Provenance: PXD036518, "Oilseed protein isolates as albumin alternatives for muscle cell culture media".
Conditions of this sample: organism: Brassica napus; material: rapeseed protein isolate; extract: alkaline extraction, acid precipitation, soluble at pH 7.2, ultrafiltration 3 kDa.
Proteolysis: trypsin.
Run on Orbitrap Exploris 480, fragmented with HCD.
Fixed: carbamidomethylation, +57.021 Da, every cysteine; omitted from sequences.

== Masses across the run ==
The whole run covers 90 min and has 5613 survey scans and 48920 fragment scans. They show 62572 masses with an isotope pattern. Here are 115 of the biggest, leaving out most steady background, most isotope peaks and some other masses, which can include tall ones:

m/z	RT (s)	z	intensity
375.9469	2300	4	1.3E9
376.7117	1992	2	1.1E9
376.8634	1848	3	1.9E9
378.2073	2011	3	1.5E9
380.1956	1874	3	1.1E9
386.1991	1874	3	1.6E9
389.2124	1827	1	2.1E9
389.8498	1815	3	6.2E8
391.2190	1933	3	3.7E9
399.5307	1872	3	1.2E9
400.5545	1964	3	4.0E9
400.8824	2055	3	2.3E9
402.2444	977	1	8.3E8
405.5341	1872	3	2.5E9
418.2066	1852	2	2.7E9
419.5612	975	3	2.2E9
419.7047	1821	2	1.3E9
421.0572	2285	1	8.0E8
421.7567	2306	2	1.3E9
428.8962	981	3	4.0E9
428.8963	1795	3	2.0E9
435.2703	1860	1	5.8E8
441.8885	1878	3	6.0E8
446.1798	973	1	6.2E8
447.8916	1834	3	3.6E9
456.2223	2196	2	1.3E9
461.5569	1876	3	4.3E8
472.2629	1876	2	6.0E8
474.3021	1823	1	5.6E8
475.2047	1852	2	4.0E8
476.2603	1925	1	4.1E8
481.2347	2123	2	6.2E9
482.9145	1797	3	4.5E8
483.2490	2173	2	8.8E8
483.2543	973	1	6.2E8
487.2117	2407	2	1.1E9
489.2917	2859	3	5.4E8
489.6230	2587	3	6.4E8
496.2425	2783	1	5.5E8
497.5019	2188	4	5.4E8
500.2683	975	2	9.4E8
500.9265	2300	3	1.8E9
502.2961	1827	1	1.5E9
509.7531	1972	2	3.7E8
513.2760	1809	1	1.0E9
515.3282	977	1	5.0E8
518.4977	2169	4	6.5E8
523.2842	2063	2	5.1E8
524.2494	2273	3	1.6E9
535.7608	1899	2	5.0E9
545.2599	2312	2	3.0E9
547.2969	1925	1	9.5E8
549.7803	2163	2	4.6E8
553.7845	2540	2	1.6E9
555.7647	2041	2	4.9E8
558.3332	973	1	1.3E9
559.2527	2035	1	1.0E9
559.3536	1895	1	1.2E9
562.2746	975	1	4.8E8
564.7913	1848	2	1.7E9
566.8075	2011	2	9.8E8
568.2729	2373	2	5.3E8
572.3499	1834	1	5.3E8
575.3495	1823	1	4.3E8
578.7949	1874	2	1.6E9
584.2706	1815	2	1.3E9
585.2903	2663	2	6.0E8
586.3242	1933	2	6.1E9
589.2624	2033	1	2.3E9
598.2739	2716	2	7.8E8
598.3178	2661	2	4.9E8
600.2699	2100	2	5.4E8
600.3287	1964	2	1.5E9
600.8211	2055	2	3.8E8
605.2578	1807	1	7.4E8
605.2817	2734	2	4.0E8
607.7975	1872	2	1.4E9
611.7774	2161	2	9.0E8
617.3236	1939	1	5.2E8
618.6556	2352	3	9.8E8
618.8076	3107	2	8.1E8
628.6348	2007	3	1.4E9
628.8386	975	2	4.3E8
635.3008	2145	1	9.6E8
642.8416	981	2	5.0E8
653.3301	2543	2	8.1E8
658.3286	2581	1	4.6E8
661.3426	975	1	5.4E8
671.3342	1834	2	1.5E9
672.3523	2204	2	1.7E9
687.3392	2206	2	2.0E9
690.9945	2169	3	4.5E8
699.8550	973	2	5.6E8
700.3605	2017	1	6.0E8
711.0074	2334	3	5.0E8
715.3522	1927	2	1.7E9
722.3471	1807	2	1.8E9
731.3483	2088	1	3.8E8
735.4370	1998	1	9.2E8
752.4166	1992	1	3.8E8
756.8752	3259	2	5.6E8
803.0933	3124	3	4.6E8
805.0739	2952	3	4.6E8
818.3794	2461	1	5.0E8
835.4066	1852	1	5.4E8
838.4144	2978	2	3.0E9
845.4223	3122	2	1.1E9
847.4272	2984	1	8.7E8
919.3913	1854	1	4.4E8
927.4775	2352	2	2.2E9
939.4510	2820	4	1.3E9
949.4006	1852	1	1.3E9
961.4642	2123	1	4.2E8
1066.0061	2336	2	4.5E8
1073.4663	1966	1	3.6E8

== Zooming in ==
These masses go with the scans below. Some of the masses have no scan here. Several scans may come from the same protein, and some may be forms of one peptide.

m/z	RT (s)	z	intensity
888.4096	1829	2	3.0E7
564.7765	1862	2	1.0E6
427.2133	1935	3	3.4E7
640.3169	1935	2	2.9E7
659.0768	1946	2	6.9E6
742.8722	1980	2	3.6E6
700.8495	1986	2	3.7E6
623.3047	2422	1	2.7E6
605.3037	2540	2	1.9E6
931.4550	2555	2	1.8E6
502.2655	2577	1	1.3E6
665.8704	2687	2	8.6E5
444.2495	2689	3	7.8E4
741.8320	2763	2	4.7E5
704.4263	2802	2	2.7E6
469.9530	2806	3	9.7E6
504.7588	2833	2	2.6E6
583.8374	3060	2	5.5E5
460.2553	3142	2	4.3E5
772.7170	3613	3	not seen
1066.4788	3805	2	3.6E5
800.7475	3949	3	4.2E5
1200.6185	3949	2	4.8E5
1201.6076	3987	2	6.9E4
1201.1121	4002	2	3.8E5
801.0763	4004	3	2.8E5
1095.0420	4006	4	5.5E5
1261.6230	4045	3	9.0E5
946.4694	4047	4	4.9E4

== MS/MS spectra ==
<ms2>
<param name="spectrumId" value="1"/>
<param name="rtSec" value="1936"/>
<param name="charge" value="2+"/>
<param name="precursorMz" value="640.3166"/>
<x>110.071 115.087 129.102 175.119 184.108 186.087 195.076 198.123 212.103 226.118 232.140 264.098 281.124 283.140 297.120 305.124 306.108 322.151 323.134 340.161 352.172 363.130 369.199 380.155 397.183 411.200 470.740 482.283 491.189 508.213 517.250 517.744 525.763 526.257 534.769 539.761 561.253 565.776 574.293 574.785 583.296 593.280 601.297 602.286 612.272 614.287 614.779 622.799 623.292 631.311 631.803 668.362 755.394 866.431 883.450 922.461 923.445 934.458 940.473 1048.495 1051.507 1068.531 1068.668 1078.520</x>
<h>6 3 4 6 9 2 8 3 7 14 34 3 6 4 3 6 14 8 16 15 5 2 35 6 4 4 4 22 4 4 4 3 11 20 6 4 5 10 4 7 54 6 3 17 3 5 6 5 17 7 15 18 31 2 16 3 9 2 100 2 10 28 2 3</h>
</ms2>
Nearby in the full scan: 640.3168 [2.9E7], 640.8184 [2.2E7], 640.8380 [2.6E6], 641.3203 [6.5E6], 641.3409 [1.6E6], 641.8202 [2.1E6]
Fragment assignments:
y1	175.119
y2	232.140
y3	369.199
y4	482.283
y5	668.362
y6	755.394
y7	883.450
y8	940.473
y8²⁺	470.740
y9	1068.531
y9²⁺	534.769
y10²⁺	583.296
b2	212.103
b3	340.161
b4	397.183
b6	612.272
b9	1048.495
y3-NH3	352.172
y7-NH3	866.431
y8-H2O	922.461
y8-NH3	923.445
y9-NH3	1051.507
y9-H2O²⁺	525.763
y9-NH3²⁺	526.257
y10-H2O²⁺	574.293
y10-NH3²⁺	574.785
b2-NH3	195.076
b3-H2O	322.151
b3-NH3	323.134
b4-NH3	380.155
b5-NH3	508.213
a2	184.108
precursor-H2O²⁺	631.311
precursor-NH3²⁺	631.803
int QG	186.087
int PQ-CO	198.123
int PQ	226.118
int PQG	283.140
int PQGQ	411.200
Imm-H	110.071
Peptide: NPQGQSWLHGR
How sure: 0.99

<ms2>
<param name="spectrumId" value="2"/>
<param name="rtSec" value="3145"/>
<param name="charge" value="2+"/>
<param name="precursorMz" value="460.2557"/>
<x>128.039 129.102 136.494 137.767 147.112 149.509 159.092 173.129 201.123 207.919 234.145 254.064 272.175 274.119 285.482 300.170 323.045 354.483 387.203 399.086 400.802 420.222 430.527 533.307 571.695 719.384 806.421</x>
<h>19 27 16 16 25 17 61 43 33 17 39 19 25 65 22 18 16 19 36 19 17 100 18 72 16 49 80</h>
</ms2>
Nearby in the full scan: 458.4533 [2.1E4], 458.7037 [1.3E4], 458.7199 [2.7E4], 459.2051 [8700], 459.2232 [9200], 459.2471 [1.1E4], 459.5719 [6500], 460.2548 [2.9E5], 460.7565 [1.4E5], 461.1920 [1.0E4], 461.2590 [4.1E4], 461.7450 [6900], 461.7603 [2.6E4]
Fragment assignments:
y1	147.112
y2	234.145
y3	420.222
y4	533.307
y5	719.384
y6	806.421
b2	201.123
b3	387.203
y1-H2O	129.102
a2	173.129
int WI-CO	272.175
int SW	274.119
int WI	300.170
Imm-W	159.092
Peptide: ISWIWSK
How sure: 0.99

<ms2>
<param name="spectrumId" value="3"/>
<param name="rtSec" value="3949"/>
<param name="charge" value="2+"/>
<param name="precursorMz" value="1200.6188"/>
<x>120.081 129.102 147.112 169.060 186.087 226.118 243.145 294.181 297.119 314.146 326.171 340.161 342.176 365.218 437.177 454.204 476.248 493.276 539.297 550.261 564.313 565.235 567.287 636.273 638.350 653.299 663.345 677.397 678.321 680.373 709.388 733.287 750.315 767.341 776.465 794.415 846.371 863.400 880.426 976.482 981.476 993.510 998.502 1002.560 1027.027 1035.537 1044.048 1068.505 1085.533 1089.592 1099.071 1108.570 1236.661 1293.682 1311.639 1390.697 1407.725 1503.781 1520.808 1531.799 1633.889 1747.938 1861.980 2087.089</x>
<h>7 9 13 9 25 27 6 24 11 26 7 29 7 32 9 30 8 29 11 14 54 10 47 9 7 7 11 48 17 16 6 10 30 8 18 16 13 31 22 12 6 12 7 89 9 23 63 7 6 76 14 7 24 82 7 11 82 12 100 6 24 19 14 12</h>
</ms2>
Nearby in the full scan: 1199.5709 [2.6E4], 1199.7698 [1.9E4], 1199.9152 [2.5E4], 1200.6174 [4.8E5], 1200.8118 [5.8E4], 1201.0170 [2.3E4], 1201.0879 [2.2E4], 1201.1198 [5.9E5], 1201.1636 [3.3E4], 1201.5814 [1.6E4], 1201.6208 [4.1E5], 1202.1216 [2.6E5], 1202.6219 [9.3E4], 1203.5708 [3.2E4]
Fragment assignments:
y1	147.112
y2	294.181
y3	365.218
y4	493.276
y5	564.313
y6	677.397
y7	776.465
y9	1002.560
y10	1089.592
y11	1236.661
y12	1293.682
y13	1407.725
y14	1520.808
y15	1633.889
y16	1747.938
y17	1861.980
y19	2087.089
y19²⁺	1044.048
b2	186.087
b3	314.146
b6	653.299
b7	767.341
b8	880.426
b9	993.510
b12	1311.639
y1-H2O	129.102
y4-NH3	476.248
y13-NH3	1390.697
y14-NH3	1503.781
y19-NH3²⁺	1035.537
y20-H2O²⁺	1099.071
b2-NH3	169.060
b3-NH3	297.119
b6-NH3	636.273
b7-NH3	750.315
b8-NH3	863.400
b9-NH3	976.482
int QP	226.118
int PEV	326.171
int PQN	340.161
int NNI	342.176
int PQNN	454.204
int PQNNI	567.287
int PEVLAQ	638.350
int PQNNIL	680.373
Imm-F	120.081
Peptide: GQQPQNNILNGFSPEVLAQAFK
How sure: 0.99

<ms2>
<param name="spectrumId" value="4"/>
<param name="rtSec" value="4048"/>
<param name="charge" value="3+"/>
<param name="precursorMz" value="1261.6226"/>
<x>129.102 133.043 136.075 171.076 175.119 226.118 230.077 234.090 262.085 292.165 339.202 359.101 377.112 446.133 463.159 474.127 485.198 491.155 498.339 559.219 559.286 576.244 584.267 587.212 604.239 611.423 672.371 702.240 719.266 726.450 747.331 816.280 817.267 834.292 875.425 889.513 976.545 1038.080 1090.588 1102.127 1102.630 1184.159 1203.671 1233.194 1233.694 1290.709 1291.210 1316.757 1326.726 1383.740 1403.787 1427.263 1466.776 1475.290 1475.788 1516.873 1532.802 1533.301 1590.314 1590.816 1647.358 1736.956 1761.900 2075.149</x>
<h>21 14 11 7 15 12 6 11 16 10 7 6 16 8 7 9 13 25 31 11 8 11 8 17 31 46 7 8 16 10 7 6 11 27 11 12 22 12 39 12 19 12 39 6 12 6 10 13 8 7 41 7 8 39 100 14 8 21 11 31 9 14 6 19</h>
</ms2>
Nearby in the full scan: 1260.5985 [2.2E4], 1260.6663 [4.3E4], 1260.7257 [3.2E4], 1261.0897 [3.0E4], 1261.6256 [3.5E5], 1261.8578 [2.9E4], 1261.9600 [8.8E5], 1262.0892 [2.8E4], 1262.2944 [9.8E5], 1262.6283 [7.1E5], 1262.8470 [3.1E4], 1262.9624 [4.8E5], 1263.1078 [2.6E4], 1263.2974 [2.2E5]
Fragment assignments:
y1	175.119
y4	498.339
y5	611.423
y6	726.450
y7	889.513
y8	976.545
y9	1090.588
y10	1203.671
y11	1316.757
y12	1403.787
y13	1516.873
y15	1736.956
y18	2075.149
y18²⁺	1038.080
y19²⁺	1102.127
y21²⁺	1233.194
y22²⁺	1290.709
y26²⁺	1475.290
y27²⁺	1532.802
y28²⁺	1590.314
b2	262.085
b3	377.112
b4	491.155
b5	604.239
b6	719.266
b7	834.292
y26-NH3²⁺	1466.776
b3-H2O	359.101
b4-NH3	474.127
b5-NH3	587.212
b6-NH3	702.240
b7-H2O	816.280
b7-NH3	817.267
a1	133.043
a2	234.090
a4	463.159
a5	576.244
int PQ	226.118
int DN	230.077
int YK	292.165
int PQL	339.202
int PSNAD	485.198
int PQLGY	559.286
int PSNADV	584.267
int PQLGYI	672.371
Imm-Y	136.075
y19²⁺+i	1102.630
y21²⁺+i	1233.694
y22²⁺+i	1291.210
y26²⁺+i	1475.788
y27²⁺+i	1533.301
y28²⁺+i	1590.816
Peptide: CTDNLDDPSNADVYKPQLGYISILNSYDLPILR
How sure: 0.99

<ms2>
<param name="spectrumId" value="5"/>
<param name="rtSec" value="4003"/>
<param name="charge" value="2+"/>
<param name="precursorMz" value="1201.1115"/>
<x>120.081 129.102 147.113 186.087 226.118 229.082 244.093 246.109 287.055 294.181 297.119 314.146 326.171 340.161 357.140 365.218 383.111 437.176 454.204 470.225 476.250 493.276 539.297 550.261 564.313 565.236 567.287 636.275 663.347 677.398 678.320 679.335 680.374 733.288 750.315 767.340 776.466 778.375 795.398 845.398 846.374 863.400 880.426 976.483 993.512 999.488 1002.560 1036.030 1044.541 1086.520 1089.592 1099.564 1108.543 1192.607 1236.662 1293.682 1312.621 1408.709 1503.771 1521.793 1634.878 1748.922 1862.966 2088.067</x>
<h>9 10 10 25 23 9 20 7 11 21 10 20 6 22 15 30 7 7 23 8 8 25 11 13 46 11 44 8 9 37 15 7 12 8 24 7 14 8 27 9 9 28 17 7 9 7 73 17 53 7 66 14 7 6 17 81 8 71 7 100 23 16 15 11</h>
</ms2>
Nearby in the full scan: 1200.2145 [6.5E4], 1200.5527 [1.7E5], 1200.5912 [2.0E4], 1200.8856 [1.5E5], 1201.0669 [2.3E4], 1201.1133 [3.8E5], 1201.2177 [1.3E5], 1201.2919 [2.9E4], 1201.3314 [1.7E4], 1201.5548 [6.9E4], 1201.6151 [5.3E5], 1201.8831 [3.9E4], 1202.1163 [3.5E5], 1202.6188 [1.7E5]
Relative to scan 3, this peptide measures about 0.99 Da heavier. The peaks in common include that scan's y4, y5, y6, y7, y9, y10, y11 and y12. Moved by the same mass: that scan's b12 to 1312.621, y13 to 1408.709, y14 to 1521.793, y15 to 1634.878, y16 to 1748.922.
Fragment assignments:
y1	147.113
y2	294.181
y3	365.218
y4	493.276
y5	564.313
y6	677.398
y7	776.466
y9	1002.560
y10	1089.592
y11	1236.662
y12	1293.682
y13	1408.709
y14	1521.793
y15	1634.878
y16	1748.922
y17	1862.966
y19	2088.067
y19²⁺	1044.541
b2	186.087
b3	314.146
b7	767.340
b8	880.426
b9	993.512
b10	1108.543
b12	1312.621
y1-H2O	129.102
y4-NH3	476.250
y14-H2O	1503.771
y19-NH3²⁺	1036.030
y20-H2O²⁺	1099.564
b3-NH3	297.119
b6-NH3	636.275
b7-NH3	750.315
b8-NH3	863.400
b9-NH3	976.483
precursor-NH3²⁺	1192.607
int QP	226.118
int PEV	326.171
int PQN	340.161
int PQNN	454.204
int PQNNI	567.287
int PQNNIL	680.374
Imm-F	120.081
Peptide: GQQPQNNILN[+0.9840]GFSPEVLAQAFK
How sure: 0.99

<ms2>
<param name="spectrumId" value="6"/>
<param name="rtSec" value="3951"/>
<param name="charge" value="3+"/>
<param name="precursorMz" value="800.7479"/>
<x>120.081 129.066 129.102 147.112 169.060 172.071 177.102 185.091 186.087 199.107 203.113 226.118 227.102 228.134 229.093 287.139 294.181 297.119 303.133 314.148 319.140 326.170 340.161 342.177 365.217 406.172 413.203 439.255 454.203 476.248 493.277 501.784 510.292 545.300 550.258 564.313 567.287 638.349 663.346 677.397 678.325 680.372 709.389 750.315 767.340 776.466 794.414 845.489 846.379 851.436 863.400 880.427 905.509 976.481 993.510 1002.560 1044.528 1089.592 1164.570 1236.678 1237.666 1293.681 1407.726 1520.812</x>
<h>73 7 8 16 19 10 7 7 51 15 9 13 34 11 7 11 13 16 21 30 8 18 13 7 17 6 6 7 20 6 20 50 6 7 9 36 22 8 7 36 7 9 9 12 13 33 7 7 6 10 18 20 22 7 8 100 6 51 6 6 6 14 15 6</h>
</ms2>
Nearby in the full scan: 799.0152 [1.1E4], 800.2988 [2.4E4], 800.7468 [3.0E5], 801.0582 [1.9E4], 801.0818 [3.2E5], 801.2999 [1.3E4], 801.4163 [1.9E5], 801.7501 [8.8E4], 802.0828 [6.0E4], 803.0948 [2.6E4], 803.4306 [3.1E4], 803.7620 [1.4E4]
The same neutral mass as scan 3, in a different charge state and at about the same time. Shared peaks include that scan's y5, y6, y7, y9, y10, y12, y13 and y14.
Fragment assignments:
y1	147.112
y2	294.181
y3	365.217
y4	493.277
y5	564.313
y6	677.397
y7	776.466
y8	905.509
y9	1002.560
y9²⁺	501.784
y10	1089.592
y10²⁺	545.300
y12	1293.681
y13	1407.726
y14	1520.812
b2	186.087
b3	314.148
b7	767.340
b8	880.427
b9	993.510
b11	1164.570
y1-H2O	129.102
y4-NH3	476.248
b2-NH3	169.060
b3-NH3	297.119
b7-NH3	750.315
b8-NH3	863.400
b9-NH3	976.481
int NG	172.071
int SP	185.091
int PE-CO	199.107
int QP	226.118
int PE	227.102
int NI	228.134
int NN	229.093
int NGF	319.140
int PEV	326.170
int PQN	340.161
int NNI	342.177
int NGFS	406.172
int SPEV	413.203
int PEVL	439.255
int PQNN	454.203
int PEVLA	510.292
int PQNNI	567.287
int PEVLAQ	638.349
int PQNNIL	680.372
Imm-F	120.081
Peptide: GQQPQNNILNGFSPEVLAQAFK
How sure: 0.99

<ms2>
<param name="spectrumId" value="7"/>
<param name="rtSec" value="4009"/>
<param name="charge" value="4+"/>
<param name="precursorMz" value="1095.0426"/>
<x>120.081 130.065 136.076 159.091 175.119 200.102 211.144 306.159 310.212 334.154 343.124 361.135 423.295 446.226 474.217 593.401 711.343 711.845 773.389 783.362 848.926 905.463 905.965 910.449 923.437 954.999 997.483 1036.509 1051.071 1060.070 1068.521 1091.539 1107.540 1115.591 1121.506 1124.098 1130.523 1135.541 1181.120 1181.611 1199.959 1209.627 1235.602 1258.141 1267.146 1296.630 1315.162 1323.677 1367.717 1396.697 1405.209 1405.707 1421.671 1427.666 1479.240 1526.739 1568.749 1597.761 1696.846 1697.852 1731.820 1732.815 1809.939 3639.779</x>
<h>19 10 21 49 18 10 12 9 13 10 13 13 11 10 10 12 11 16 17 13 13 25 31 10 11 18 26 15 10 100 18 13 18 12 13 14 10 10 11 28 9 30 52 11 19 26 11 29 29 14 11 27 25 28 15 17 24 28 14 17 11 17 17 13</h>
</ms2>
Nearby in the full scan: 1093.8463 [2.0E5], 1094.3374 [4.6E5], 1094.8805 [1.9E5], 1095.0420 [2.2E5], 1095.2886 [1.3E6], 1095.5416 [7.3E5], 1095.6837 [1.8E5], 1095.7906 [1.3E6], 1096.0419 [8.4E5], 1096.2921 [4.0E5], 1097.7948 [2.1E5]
Fragment assignments:
y1	175.119
y6	773.389
y7	910.449
y8	997.483
y9	1068.521
y10	1181.611
y11	1296.630
y12	1427.666
y13	1526.739
y14	1597.761
y15	1696.846
y15²⁺	848.926
y16	1809.939
y16²⁺	905.463
y17²⁺	954.999
y19²⁺	1060.070
y20²⁺	1124.098
y21²⁺	1181.120
y22²⁺	1209.627
y24²⁺	1323.677
y25²⁺	1405.209
b4	361.135
b5	474.217
b8	783.362
b11	1036.509
b12	1107.540
b13	1235.602
b14	1421.671
b14²⁺	711.343
b15	1568.749
b16	1731.820
b17²⁺	923.437
y19-H2O²⁺	1051.071
y20-NH3²⁺	1115.591
y23-NH3²⁺	1258.141
y24-NH3²⁺	1315.162
y25-NH3²⁺	1396.697
b4-H2O	343.124
b21-NH3²⁺	1121.506
a5	446.226
int AQ	200.102
int PL	211.144
int WF-CO	306.159
int PLV	310.212
int WF	334.154
int PLVI	423.295
int PLVIVA	593.401
Imm-F	120.081
Imm-Y	136.076
Imm-W	159.091
b14²⁺+i	711.845
y16²⁺+i	905.965
y25²⁺+i	1405.707
y15+i	1697.852
b16+i	1732.815
Peptide: SGDTIATHPGVAQWFYNNGNQPLVIVAVMDLASHQNQLDR
How sure: 0.99

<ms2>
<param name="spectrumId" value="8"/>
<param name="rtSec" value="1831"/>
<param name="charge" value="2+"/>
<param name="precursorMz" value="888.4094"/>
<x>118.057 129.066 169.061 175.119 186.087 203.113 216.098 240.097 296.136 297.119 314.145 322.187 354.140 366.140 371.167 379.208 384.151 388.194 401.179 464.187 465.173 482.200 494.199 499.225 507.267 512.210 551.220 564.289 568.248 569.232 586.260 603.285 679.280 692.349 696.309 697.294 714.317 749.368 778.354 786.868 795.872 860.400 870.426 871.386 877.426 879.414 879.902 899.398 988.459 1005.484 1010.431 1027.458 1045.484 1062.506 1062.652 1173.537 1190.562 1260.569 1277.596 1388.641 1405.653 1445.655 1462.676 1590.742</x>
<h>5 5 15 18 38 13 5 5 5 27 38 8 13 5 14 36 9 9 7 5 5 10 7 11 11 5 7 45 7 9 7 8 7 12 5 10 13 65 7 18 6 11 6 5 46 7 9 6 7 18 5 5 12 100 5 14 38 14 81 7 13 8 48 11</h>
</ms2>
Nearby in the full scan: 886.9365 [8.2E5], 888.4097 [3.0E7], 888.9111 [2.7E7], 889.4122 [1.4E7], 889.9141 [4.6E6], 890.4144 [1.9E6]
Fragment assignments:
y1	175.119
y2	322.187
y3	379.208
y4	507.267
y5	564.289
y6	692.349
y7	749.368
y8	877.426
y9	1005.484
y10	1062.506
y11	1190.562
y12	1277.596
y13	1405.653
y14	1462.676
y15	1590.742
y15²⁺	795.872
b2	186.087
b3	314.145
b4	371.167
b5	499.225
b6	586.260
b7	714.317
b9	899.398
b10	1027.458
y8-NH3	860.400
y9-NH3	988.459
y10-NH3	1045.484
y11-NH3	1173.537
y12-NH3	1260.569
y14-NH3	1445.655
y15-H2O²⁺	786.868
b2-NH3	169.061
b3-H2O	296.136
b3-NH3	297.119
b4-NH3	354.140
b5-NH3	482.200
b6-H2O	568.248
b6-NH3	569.232
b7-H2O	696.309
b7-NH3	697.294
b10-NH3	1010.431
precursor-H2O²⁺	879.414
precursor-NH3²⁺	879.902
int QS	216.098
int QGQS	401.179
Peptide: GQQGQSQGQQGQGQGFR
How sure: 0.99

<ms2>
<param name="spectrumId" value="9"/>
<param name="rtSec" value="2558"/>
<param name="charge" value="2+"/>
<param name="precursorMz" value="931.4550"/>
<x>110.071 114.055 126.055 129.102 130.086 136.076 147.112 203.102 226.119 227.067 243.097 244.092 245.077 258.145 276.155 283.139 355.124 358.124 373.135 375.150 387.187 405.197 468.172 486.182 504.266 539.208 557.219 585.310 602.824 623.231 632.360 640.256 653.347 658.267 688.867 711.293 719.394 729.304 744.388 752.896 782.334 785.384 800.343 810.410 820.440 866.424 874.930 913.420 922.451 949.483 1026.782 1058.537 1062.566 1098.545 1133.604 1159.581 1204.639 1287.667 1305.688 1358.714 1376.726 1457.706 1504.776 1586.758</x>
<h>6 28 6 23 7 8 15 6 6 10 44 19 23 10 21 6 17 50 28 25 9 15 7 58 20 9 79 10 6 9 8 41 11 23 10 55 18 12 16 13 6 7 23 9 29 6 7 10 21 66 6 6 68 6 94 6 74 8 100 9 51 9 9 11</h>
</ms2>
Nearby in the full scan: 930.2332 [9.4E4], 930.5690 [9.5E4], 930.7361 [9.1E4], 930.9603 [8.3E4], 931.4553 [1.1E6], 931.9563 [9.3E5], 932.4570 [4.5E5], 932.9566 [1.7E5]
Fragment assignments:
y1	147.112
y2	276.155
y3	405.197
y4	504.266
y5	632.360
y6	719.394
y7	820.440
y8	949.483
y9	1062.566
y10	1133.604
y11	1204.639
y11²⁺	602.824
y12	1305.688
y12²⁺	653.347
y13	1376.726
y13²⁺	688.867
y14	1504.776
y14²⁺	752.896
y15²⁺	810.410
y16²⁺	874.930
b1	114.055
b2	243.097
b3	358.124
b4	486.182
b5	557.219
b6	658.267
b7	729.304
b8	800.343
b9	913.420
b14	1457.706
b15	1586.758
y1-H2O	129.102
y1-NH3	130.086
y2-H2O	258.145
y3-H2O	387.187
y12-H2O	1287.667
y13-H2O	1358.714
y14-NH3²⁺	744.388
y16-NH3²⁺	866.424
b4-H2O	468.172
b5-H2O	539.208
b6-H2O	640.256
b7-H2O	711.293
b8-H2O	782.334
precursor-H2O²⁺	922.451
int ED-H2O	227.067
int DQ	244.092
int ED	245.077
int EDQ-H2O	355.124
int EDQ	373.135
Peptide: [+42.0106]-AEDQATAAIETSKVEEK
How sure: 0.99

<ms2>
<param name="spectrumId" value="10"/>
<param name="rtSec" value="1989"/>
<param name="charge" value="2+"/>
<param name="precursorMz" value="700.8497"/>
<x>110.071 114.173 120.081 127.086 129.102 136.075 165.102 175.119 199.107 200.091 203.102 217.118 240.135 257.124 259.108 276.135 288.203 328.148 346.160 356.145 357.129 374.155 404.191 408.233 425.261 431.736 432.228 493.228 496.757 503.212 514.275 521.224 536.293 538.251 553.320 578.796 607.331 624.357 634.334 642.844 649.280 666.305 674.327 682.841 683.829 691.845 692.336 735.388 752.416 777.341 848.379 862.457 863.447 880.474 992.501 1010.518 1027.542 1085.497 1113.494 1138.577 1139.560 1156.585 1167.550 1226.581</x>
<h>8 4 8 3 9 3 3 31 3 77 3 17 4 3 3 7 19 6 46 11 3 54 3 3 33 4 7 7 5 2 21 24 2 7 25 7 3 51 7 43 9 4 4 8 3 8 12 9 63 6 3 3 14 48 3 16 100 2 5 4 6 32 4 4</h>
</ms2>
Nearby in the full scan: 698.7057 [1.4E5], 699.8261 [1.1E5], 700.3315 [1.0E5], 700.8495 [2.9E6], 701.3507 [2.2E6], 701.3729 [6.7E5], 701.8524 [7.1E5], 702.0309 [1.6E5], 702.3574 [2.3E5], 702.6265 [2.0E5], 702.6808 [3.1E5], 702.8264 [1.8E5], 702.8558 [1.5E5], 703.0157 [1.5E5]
Fragment assignments: -
Peptide: no confident match

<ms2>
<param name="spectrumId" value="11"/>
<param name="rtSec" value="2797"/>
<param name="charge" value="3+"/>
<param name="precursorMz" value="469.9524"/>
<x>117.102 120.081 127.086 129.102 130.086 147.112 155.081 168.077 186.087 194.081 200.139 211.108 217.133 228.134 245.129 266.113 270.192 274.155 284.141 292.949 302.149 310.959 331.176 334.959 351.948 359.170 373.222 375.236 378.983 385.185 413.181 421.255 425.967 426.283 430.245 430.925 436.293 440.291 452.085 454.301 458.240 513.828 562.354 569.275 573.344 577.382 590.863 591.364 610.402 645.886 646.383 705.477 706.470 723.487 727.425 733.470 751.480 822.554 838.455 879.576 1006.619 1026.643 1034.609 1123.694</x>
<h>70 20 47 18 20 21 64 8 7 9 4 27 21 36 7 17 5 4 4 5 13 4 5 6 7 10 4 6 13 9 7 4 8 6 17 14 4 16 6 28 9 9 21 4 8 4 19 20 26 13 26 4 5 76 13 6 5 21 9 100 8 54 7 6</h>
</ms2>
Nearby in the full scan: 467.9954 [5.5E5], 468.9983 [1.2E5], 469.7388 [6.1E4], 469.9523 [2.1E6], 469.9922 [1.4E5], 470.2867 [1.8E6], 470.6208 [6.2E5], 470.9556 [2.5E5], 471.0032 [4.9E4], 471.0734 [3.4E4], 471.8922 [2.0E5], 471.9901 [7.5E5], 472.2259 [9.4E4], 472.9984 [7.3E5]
Fragment assignments:
y1	147.112
y4	454.301
y5	610.402
y6	723.487
y7	822.554
y8	879.576
y8²⁺	440.291
y9	1026.643
y9²⁺	513.828
y10	1123.694
y10²⁺	562.354
y10³⁺	375.236
y11²⁺	590.863
b2	228.134
y1-H2O	129.102
y1-NH3	130.086
y4-H2O	436.293
y12-NH3²⁺	646.383
b2-NH3	211.108
b6-NH3	569.275
a2	200.139
int GP-CO	127.086
int GP	155.081
int QG	186.087
int PF-CO	217.133
int PF	245.129
int IR	270.192
int GPF	302.149
int GPFG	359.170
int GVIR	426.283
Imm-F	120.081
y11²⁺+i	591.364
Peptide: VQGPFGVIRPPLK
How sure: 0.99

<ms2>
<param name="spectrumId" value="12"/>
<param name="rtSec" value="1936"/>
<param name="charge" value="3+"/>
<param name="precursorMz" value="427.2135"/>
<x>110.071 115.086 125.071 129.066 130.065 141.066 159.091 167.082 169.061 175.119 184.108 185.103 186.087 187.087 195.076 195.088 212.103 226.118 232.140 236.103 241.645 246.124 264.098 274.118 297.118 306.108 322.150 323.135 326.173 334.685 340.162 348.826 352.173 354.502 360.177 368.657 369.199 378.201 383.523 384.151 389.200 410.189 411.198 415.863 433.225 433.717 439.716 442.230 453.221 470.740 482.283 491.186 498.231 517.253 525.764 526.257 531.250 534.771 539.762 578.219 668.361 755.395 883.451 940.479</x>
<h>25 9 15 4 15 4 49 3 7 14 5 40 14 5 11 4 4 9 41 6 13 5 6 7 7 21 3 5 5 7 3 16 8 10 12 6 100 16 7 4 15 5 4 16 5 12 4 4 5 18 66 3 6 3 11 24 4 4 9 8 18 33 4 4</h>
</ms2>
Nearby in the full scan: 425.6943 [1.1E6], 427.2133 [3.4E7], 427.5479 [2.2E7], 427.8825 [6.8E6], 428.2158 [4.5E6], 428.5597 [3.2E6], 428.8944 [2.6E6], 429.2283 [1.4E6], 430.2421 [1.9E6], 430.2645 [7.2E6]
The same neutral mass as scan 1, in a different charge state and at about the same time. Shared peaks include scan 1's y3, y4, y5, y6, y7, y8, y8²⁺ and y9²⁺.
Fragment assignments:
y1	175.119
y2	232.140
y3	369.199
y3²⁺	185.103
y4	482.283
y4²⁺	241.645
y5	668.361
y5²⁺	334.685
y6	755.395
y6²⁺	378.201
y7	883.451
y7²⁺	442.230
y8	940.479
y8²⁺	470.740
y9²⁺	534.771
y10³⁺	389.200
b2	212.103
b3	340.162
y3-NH3	352.173
y5-NH3²⁺	326.173
y7-H2O²⁺	433.225
y7-NH3²⁺	433.717
y9-H2O²⁺	525.764
y9-NH3²⁺	526.257
b2-NH3	195.076
b3-H2O	322.150
b3-NH3	323.135
a2	184.108
int QG	186.087
int HG	195.088
int PQ	226.118
int SW-CO	246.124
int SW	274.118
int PQGQ	411.198
int PQGQS	498.231
Imm-H	110.071
Imm-W	159.091
Peptide: NPQGQSWLHGR
How sure: 0.99

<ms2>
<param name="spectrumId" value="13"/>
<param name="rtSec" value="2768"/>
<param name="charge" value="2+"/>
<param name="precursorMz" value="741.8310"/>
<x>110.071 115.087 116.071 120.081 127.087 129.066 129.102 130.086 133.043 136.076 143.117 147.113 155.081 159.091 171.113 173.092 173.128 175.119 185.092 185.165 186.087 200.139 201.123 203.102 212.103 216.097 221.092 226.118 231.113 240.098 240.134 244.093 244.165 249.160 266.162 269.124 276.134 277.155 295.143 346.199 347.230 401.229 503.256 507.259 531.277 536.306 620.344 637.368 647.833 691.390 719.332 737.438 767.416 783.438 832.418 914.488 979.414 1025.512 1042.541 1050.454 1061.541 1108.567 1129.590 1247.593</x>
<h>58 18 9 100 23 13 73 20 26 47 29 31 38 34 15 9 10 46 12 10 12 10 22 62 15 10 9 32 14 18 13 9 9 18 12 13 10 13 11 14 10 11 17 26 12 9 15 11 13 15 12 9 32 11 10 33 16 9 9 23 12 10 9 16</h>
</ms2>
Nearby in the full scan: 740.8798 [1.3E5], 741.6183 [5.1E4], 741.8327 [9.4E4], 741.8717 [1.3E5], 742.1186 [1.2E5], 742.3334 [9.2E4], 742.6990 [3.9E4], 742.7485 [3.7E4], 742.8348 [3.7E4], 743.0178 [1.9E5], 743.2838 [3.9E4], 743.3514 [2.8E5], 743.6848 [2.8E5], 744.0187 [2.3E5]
Fragment assignments: -
Peptide: none found

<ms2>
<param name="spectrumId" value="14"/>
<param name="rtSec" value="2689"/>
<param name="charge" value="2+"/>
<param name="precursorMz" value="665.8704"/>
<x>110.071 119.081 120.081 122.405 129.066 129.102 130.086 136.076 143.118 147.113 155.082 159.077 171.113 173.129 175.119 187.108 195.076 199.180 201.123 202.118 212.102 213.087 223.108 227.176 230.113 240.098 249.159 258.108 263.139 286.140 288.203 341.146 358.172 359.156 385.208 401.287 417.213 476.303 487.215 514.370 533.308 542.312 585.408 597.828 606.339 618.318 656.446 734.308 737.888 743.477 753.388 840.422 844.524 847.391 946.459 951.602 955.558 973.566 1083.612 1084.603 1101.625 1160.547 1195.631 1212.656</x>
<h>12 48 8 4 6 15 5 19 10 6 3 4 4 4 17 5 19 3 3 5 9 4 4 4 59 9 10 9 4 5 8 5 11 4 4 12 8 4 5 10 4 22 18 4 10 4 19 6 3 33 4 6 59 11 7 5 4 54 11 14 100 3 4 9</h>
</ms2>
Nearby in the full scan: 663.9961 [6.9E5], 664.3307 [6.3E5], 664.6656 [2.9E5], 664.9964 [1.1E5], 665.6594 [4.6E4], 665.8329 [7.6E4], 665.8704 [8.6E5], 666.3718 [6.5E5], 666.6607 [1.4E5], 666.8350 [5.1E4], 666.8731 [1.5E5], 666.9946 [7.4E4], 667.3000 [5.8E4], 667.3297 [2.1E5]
Fragment assignments:
y1	175.119
y2	288.203
y3	401.287
y4	514.370
y5	585.408
y6	656.446
y7	743.477
y8	844.524
y9	973.566
y10	1101.625
b2	230.113
b3	358.172
b4	487.215
y9-H2O	955.558
y10-H2O	1083.612
y10-NH3	1084.603
y10-H2O²⁺	542.312
y11-NH3	1212.656
y11-H2O²⁺	606.339
b2-H2O	212.102
b2-NH3	213.087
b3-NH3	341.146
a2	202.118
int SA	159.077
int LL-CO	199.180
int LL	227.176
int QE-H2O	240.098
int QE	258.108
int QET	359.156
Peptide: TQQETSAALLLR
How sure: 0.99

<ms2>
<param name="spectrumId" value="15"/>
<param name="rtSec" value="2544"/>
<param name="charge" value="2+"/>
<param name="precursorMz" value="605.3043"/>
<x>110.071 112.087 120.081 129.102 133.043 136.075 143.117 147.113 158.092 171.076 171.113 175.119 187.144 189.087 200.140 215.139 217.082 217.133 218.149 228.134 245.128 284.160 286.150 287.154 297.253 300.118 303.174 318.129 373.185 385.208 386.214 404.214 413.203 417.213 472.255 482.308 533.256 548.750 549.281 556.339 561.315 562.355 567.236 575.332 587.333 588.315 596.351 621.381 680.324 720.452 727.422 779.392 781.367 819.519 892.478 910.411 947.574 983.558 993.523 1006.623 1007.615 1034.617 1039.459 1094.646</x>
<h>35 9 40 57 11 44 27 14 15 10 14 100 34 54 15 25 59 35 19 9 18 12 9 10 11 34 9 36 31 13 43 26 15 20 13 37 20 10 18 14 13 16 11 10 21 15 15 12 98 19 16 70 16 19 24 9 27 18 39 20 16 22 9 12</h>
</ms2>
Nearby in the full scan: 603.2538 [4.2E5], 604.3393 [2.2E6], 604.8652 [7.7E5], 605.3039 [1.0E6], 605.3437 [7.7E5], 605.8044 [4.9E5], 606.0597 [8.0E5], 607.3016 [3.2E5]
Fragment assignments:
y1	147.113
y2	218.149
y4	404.214
y5	533.256
y6	680.324
y7	779.392
y8	892.478
y9	993.523
b2	217.082
b3	318.129
y1-H2O	129.102
y2-H2O	200.140
b3-H2O	300.118
b4-H2O	413.203
a2	189.087
Imm-F	120.081
Peptide: SETLVFEGEAK
How sure: 0.99

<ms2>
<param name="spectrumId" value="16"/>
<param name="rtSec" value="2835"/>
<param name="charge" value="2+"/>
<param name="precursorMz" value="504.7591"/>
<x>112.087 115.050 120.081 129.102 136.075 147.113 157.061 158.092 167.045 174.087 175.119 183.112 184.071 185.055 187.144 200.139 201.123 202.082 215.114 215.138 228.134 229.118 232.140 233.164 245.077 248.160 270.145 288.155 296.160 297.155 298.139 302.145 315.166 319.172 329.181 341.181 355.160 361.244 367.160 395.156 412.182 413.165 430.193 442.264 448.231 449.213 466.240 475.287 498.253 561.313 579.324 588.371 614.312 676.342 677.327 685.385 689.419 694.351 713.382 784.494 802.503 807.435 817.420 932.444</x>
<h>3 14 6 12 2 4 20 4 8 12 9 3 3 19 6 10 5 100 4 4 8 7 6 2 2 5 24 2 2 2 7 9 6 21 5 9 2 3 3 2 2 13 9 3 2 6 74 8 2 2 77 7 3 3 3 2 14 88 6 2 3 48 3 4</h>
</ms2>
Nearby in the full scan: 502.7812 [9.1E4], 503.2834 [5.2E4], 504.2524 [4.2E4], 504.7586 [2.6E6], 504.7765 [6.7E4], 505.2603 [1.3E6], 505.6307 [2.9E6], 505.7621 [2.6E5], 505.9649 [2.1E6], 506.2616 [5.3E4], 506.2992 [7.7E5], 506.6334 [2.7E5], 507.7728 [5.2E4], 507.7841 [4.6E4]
Fragment assignments:
y1	175.119
y2	232.140
y3	319.172
y4	466.240
y5	579.324
y6	694.351
y7	807.435
b2	202.082
b3	315.166
b4	430.193
y1-NH3	158.092
y2-NH3	215.114
y3-NH3	302.145
y4-H2O	448.231
y4-NH3	449.213
y5-H2O	561.313
y6-H2O	676.342
y6-NH3	677.327
b2-H2O	184.071
b2-NH3	185.055
b3-H2O	297.155
b3-NH3	298.139
b4-H2O	412.182
b4-NH3	413.165
a2	174.087
int NL-CO	200.139
int LD-CO	201.123
int NL	228.134
int LD	229.118
Imm-R-NH3	112.087
Imm-F	120.081
Peptide: SNLDIFSGR
How sure: 0.99

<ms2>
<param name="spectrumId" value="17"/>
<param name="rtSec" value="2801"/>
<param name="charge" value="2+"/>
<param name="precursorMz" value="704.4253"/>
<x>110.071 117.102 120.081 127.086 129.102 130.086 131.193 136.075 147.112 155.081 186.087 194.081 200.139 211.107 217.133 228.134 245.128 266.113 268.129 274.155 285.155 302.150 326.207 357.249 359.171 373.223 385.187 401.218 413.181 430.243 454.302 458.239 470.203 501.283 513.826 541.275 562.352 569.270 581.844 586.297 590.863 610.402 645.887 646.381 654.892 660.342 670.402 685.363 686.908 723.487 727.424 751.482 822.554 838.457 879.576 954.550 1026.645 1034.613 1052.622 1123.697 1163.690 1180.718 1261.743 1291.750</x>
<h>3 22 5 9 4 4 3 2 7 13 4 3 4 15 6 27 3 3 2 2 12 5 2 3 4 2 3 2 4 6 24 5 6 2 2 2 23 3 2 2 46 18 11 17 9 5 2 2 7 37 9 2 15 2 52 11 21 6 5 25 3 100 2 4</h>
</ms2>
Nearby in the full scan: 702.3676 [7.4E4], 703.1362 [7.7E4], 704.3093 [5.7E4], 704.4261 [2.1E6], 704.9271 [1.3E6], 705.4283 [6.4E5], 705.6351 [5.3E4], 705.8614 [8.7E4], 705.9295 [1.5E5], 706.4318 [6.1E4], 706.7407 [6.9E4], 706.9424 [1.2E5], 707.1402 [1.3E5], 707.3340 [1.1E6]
The same neutral mass as scan 11, at another charge and at about the same time. Shared peaks include scan 11's y6, y7, y8, y9, y9²⁺, y10, y10²⁺ and y11²⁺.
Fragment assignments:
y1	147.112
y3	357.249
y4	454.302
y5	610.402
y6	723.487
y7	822.554
y8	879.576
y9	1026.645
y9²⁺	513.826
y10	1123.697
y10²⁺	562.352
y11	1180.718
y11²⁺	590.863
y12²⁺	654.892
b2	228.134
b3	285.155
b6	586.297
b7	685.363
b9	954.550
b12	1261.743
y1-H2O	129.102
y1-NH3	130.086
y11-NH3	1163.690
y12-NH3	1291.750
y12-NH3²⁺	646.381
b2-NH3	211.107
b3-NH3	268.129
b6-NH3	569.270
a2	200.139
int GP-CO	127.086
int GP	155.081
int QG	186.087
int PF-CO	217.133
int PF	245.128
int GPF	302.150
int GPFG	359.171
int PFGV	401.218
int PFGVIR	670.402
Imm-F	120.081
Peptide: VQGPFGVIRPPLK
How sure: 0.99

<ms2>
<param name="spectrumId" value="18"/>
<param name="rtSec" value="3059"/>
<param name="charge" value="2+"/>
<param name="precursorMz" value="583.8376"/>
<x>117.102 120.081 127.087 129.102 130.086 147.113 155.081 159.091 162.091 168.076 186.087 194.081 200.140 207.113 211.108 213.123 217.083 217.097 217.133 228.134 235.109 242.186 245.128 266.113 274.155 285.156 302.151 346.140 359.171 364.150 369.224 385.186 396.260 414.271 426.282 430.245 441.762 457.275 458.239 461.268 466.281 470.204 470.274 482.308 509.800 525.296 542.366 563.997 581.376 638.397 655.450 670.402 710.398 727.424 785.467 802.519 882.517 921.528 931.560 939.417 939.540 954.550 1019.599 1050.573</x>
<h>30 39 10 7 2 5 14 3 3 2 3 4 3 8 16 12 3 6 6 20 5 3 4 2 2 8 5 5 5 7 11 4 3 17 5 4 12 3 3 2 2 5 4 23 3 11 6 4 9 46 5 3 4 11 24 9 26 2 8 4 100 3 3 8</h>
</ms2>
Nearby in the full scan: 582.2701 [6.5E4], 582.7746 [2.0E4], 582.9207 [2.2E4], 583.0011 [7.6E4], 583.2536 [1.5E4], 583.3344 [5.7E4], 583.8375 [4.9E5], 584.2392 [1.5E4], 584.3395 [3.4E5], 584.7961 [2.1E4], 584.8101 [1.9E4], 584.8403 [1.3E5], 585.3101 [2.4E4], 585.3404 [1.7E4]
Compared with scan 11, the neutral mass is about 241.17 Da lighter. Recurring here: scan 11's b2. Shifted by that mass: scan 11's y4 to 213.123 (y2 here), y5 to 369.224 (y3 here), y6 to 482.308 (y4 here), y7 to 581.376 (y5 here), y8 to 638.397 (y6 here).
Fragment assignments:
y2	213.123
y3	369.224
y4	482.308
y5	581.376
y6	638.397
y7	785.467
y8	882.517
y8²⁺	441.762
y9	939.540
y9²⁺	470.274
b2	228.134
b3	285.156
b9	954.550
y10-NH3	1050.573
b2-NH3	211.108
a2	200.140
int GP-CO	127.087
int GP	155.081
int QG	186.087
int PF-CO	217.133
int PF	245.128
int GPF	302.151
int GPFG	359.171
int GVIR	426.282
int PFGVIR	670.402
Imm-F	120.081
Peptide: VQGPFGVIRPP
How sure: 0.99

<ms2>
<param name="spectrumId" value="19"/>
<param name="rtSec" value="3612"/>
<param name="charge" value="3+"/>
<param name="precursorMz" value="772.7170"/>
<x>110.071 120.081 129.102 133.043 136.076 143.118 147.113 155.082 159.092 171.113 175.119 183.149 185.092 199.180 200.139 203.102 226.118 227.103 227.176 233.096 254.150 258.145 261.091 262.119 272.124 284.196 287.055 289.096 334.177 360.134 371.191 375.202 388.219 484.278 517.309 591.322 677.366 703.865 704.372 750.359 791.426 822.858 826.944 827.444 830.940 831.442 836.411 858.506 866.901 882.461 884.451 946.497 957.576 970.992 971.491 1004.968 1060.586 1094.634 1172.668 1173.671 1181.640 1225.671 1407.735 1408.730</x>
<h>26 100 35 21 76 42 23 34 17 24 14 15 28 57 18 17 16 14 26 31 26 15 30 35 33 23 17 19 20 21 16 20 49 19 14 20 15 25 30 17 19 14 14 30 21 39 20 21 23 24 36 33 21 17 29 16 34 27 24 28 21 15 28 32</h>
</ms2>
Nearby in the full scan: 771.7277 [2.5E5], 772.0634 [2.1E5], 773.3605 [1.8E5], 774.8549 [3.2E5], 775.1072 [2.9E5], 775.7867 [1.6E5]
Fragment assignments:
y1	175.119
y5	517.309
y8	858.506
y9	957.576
y10	1094.634
y11	1225.671
y12²⁺	677.366
y14²⁺	791.426
y15²⁺	826.944
y17²⁺	970.992
y16-NH3²⁺	882.461
Imm-H	110.071
Imm-C(cam)	133.043
y17²⁺+i	971.491
Peptide: DM[+15.9949]ICQAVEQMHVDLLVVGSR
How sure: 0.65
Other candidates: EMICQAVEQMHVDLLVVGSR as its M+2 isotope (0.20)
More than one sequence is compatible with the scan.

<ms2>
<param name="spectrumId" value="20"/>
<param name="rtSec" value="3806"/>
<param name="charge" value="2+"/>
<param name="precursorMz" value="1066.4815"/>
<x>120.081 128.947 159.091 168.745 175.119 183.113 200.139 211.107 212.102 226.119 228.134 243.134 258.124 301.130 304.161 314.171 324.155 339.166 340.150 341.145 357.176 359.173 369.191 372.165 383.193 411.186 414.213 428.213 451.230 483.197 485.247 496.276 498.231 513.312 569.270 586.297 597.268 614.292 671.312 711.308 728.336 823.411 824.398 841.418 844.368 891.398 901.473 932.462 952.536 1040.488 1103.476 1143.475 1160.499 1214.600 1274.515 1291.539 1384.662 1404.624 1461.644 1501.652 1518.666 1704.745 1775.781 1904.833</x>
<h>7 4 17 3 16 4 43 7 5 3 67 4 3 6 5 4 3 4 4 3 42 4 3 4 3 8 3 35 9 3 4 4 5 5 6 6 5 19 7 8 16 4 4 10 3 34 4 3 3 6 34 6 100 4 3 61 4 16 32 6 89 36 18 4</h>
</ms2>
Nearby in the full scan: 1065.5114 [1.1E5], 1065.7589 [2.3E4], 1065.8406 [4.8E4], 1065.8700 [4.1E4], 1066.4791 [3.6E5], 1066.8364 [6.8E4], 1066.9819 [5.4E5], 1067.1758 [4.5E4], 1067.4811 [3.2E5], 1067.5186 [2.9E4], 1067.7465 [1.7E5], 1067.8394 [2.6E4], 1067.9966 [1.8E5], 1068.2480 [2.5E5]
Fragment assignments:
y1	175.119
y2	304.161
y3	451.230
y6	891.398
y8	1103.476
y9	1160.499
y10	1291.539
y12	1461.644
y14	1704.745
y15	1775.781
y16	1904.833
b2	228.134
b3	357.176
b4	428.213
b5	614.292
b6	671.312
b7	728.336
b8	841.418
b13	1404.624
b14	1518.666
y9-NH3	1143.475
y10-NH3	1274.515
y14-NH3²⁺	844.368
b2-NH3	211.107
b3-H2O	339.166
b3-NH3	340.150
b4-NH3	411.186
b5-NH3	597.268
b7-NH3	711.308
b8-H2O	823.411
b8-NH3	824.398
b14-NH3	1501.652
a2	200.139
a5	586.297
int LE	243.134
int AW	258.124
int WGG	301.130
int LEA	314.171
int GGLM	359.173
int AWGG	372.165
int WGGL	414.213
Imm-F	120.081
Imm-W	159.091
Peptide: NLEAWGGLMGPDYNYFER
How sure: 0.99

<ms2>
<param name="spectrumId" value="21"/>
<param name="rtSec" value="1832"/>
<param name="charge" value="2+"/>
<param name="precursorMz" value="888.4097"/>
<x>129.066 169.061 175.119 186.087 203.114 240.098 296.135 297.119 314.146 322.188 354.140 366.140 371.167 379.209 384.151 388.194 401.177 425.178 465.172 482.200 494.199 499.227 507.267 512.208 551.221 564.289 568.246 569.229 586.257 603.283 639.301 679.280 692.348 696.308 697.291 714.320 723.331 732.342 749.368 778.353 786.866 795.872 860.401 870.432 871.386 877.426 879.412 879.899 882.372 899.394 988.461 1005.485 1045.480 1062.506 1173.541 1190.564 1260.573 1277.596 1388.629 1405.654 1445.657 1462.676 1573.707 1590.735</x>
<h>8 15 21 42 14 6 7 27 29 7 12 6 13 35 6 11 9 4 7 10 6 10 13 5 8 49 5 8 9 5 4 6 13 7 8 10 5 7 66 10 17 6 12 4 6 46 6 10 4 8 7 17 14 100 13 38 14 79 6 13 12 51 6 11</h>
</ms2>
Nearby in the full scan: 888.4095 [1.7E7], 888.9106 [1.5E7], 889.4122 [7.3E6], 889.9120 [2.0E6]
Same precursor as scan 8 and at about the same time. Shared peaks include scan 8's y9, y10, y11, y12, y13, y14, y15 and y15²⁺.
Fragment assignments:
y1	175.119
y2	322.188
y3	379.209
y4	507.267
y5	564.289
y6	692.348
y7	749.368
y8	877.426
y9	1005.485
y10	1062.506
y11	1190.564
y12	1277.596
y12²⁺	639.301
y13	1405.654
y14	1462.676
y15	1590.735
y15²⁺	795.872
b2	186.087
b3	314.146
b4	371.167
b5	499.227
b6	586.257
b7	714.320
b9	899.394
y7-NH3	732.342
y8-NH3	860.401
y9-NH3	988.461
y10-NH3	1045.480
y11-NH3	1173.541
y12-NH3	1260.573
y13-NH3	1388.629
y14-NH3	1445.657
y14-NH3²⁺	723.331
y15-NH3	1573.707
y15-H2O²⁺	786.866
b2-NH3	169.061
b3-H2O	296.135
b3-NH3	297.119
b4-NH3	354.140
b5-NH3	482.200
b6-H2O	568.246
b6-NH3	569.229
b7-H2O	696.308
b7-NH3	697.291
b9-NH3	882.372
precursor-H2O²⁺	879.412
precursor-NH3²⁺	879.899
int QGQS	401.177
Peptide: GQQGQSQGQQGQGQGFR
How sure: 0.99

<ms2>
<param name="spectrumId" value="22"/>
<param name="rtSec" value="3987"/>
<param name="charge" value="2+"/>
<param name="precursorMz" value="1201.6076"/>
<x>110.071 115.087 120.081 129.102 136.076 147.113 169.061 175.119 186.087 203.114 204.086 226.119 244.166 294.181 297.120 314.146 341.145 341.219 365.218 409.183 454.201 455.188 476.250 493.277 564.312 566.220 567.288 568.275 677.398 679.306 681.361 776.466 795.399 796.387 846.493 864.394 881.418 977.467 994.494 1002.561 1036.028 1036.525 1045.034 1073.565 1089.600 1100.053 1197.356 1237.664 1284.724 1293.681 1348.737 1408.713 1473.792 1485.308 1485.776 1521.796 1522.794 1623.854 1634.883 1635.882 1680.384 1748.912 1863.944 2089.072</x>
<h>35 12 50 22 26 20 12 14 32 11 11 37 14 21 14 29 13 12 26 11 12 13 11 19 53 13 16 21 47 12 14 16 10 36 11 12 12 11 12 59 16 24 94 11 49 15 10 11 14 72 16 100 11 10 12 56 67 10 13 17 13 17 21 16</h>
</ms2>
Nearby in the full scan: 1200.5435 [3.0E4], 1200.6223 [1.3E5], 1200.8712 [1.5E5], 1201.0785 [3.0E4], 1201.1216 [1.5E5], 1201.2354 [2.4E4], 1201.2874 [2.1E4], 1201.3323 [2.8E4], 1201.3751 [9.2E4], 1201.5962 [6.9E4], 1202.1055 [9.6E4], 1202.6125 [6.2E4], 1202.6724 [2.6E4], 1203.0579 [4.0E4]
Relative to scan 5, the neutral mass is about 0.99 Da heavier. Recurring here: that scan's y7, y9, y10, y12, y13, y14, y15 and y16. Shifted by that mass, divided by the ion's charge: scan 5's b8 to 881.418, b9 to 994.494, y17 to 1863.944, y19 to 2089.072, y19²⁺ to 1045.034.
Fragment assignments:
y1	147.113
y2	294.181
y3	365.218
y4	493.277
y5	564.312
y6	677.398
y7	776.466
y9	1002.561
y10	1089.600
y12	1293.681
y13	1408.713
y14	1521.796
y15	1634.883
y16	1748.912
y17	1863.944
y19	2089.072
y19²⁺	1045.034
b2	186.087
b3	314.146
b8	881.418
b9	994.494
y1-H2O	129.102
y4-NH3	476.250
y19-H2O²⁺	1036.028
y19-NH3²⁺	1036.525
y20-H2O²⁺	1100.053
b2-NH3	169.061
b3-NH3	297.120
b9-NH3	977.467
int QP	226.119
int PQN[+0.9840]	341.145
int NIL	341.219
int PQN[+0.9840]N	455.188
int PQN[+0.9840]NI	568.275
int PQN[+0.9840]NIL	681.361
Imm-F	120.081
y14+i	1522.794
y15+i	1635.882
Peptide: GQQPQN[+0.9840]NILN[+0.9840]GFSPEVLAQAFK
How sure: 0.90
Other candidates: GQQPQNN[+0.9840]ILN[+0.9840]GFSPEVLAQAFK (0.05)
Same sequence; the site is what is uncertain.

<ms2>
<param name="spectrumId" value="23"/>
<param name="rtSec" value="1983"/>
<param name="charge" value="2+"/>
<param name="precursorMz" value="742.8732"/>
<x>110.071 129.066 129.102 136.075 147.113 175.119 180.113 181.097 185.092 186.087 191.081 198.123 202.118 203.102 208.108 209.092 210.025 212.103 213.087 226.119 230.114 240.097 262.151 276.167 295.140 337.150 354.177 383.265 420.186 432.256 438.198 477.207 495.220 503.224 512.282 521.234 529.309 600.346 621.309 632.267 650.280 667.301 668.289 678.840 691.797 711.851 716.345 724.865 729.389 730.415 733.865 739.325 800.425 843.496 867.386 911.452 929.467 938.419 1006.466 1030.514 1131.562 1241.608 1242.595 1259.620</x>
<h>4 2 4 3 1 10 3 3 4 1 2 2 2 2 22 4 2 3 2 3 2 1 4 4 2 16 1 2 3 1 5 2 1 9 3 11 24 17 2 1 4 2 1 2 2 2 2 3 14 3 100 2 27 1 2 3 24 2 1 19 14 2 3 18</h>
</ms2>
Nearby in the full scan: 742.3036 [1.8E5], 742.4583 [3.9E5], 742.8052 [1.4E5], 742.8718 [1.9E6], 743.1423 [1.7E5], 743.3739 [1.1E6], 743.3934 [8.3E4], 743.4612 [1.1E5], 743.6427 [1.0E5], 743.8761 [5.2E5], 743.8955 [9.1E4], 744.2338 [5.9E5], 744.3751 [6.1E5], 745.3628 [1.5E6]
Fragment assignments:
y1	175.119
y2	276.167
y4	432.256
y5	529.309
y6	600.346
y7	729.389
y8	800.425
y9	929.467
y10	1030.514
y11	1131.562
y12	1259.620
y13²⁺	678.840
b2	226.119
b3	354.177
y5-NH3	512.282
y9-H2O	911.452
y12-H2O	1241.608
y12-NH3	1242.595
y12-H2O²⁺	621.309
b2-H2O	208.108
b2-NH3	209.092
b3-NH3	337.150
b4-NH3	438.198
b6-H2O	667.301
b6-NH3	668.289
b7-NH3	739.325
b8-H2O	867.386
b9-H2O	938.419
a2	198.123
precursor-H2O²⁺	733.865
int TT-H2O	185.092
int QT-CO	202.118
int TT	203.102
int QT-H2O	212.103
int QT	230.114
Peptide: QPQTTEAEAPGVTR
How sure: 0.99

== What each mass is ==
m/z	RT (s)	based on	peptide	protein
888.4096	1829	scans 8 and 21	GQQGQSQGQQGQGQGFR	BnC2
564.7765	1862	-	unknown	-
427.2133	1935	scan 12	NPQGQSWLHGR	BnC2
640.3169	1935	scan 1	NPQGQSWLHGR	BnC2
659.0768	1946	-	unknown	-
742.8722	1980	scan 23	QPQTTEAEAPGVTR	BnaA05g27200D protein (A0A078F604)
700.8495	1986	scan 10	unknown	-
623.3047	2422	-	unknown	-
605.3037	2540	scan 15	SETLVFEGEAK	BnaA05g27200D protein (A0A078F604)
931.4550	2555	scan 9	[+42.0106]-AEDQATAAIETSKVEEK	BnaA05g27200D protein (A0A078F604)
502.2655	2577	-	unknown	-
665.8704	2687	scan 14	TQQETSAALLLR	BnaA05g27200D protein (A0A078F604)
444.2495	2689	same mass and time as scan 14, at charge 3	TQQETSAALLLR	BnaA05g27200D protein (A0A078F604)
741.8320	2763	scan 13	unknown	-
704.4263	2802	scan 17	VQGPFGVIRPPLK	BnC2
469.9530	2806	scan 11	VQGPFGVIRPPLK	BnC2
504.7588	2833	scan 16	SNLDIFSGR	hypothetical protein (A0A817AJZ6)
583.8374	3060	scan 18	VQGPFGVIRPP	BnC2
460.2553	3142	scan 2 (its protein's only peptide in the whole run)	ISWIWSK	Uncharacterized protein (A0ABQ8AX56) (rests on one peptide)
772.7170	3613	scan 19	DM[+15.9949]ICQAVEQMHVDLLVVGSR (uncertain)	UspA domain-containing protein (A0ABQ8E099), if the peptide is right
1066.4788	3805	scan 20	NLEAWGGLMGPDYNYFER	hypothetical protein (A0A817AJZ6)
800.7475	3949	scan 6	GQQPQNNILNGFSPEVLAQAFK	BnC2
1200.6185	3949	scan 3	GQQPQNNILNGFSPEVLAQAFK	BnC2
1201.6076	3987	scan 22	GQQPQN[+0.9840]NILN[+0.9840]GFSPEVLAQAFK (site uncertain)	BnC2
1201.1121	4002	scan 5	GQQPQNNILN[+0.9840]GFSPEVLAQAFK	BnC2
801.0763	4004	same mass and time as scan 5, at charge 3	GQQPQNNILN[+0.9840]GFSPEVLAQAFK	BnC2
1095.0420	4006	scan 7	SGDTIATHPGVAQWFYNNGNQPLVIVAVMDLASHQNQLDR	BnC2
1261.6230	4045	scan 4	CTDNLDDPSNADVYKPQLGYISILNSYDLPILR	BnC2
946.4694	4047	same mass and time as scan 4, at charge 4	CTDNLDDPSNADVYKPQLGYISILNSYDLPILR	BnC2

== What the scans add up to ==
- Scans 1, 3, 4, 5, 6, 7, 8, 11, 12, 17, 18, 21 and 22: 7 peptides of Cruciferin BnC2 (BnC2, P33524). These scans cover residues 153-169, 180-219, 230-262, 284-296 and 317-349 of its 496 residues.
- Scans 9, 14, 15 and 23: 4 peptides of BnaA05g27200D protein (BnaA05g27200D, A0A078F604). These scans cover residues 2-32, 111-122 and 134-144 of its 200 residues.
- Scans 16 and 20: 2 peptides of hypothetical protein (DARMORV10_A08P23420.1, A0A817AJZ6). These scans cover residues 62-88 of its 178 residues.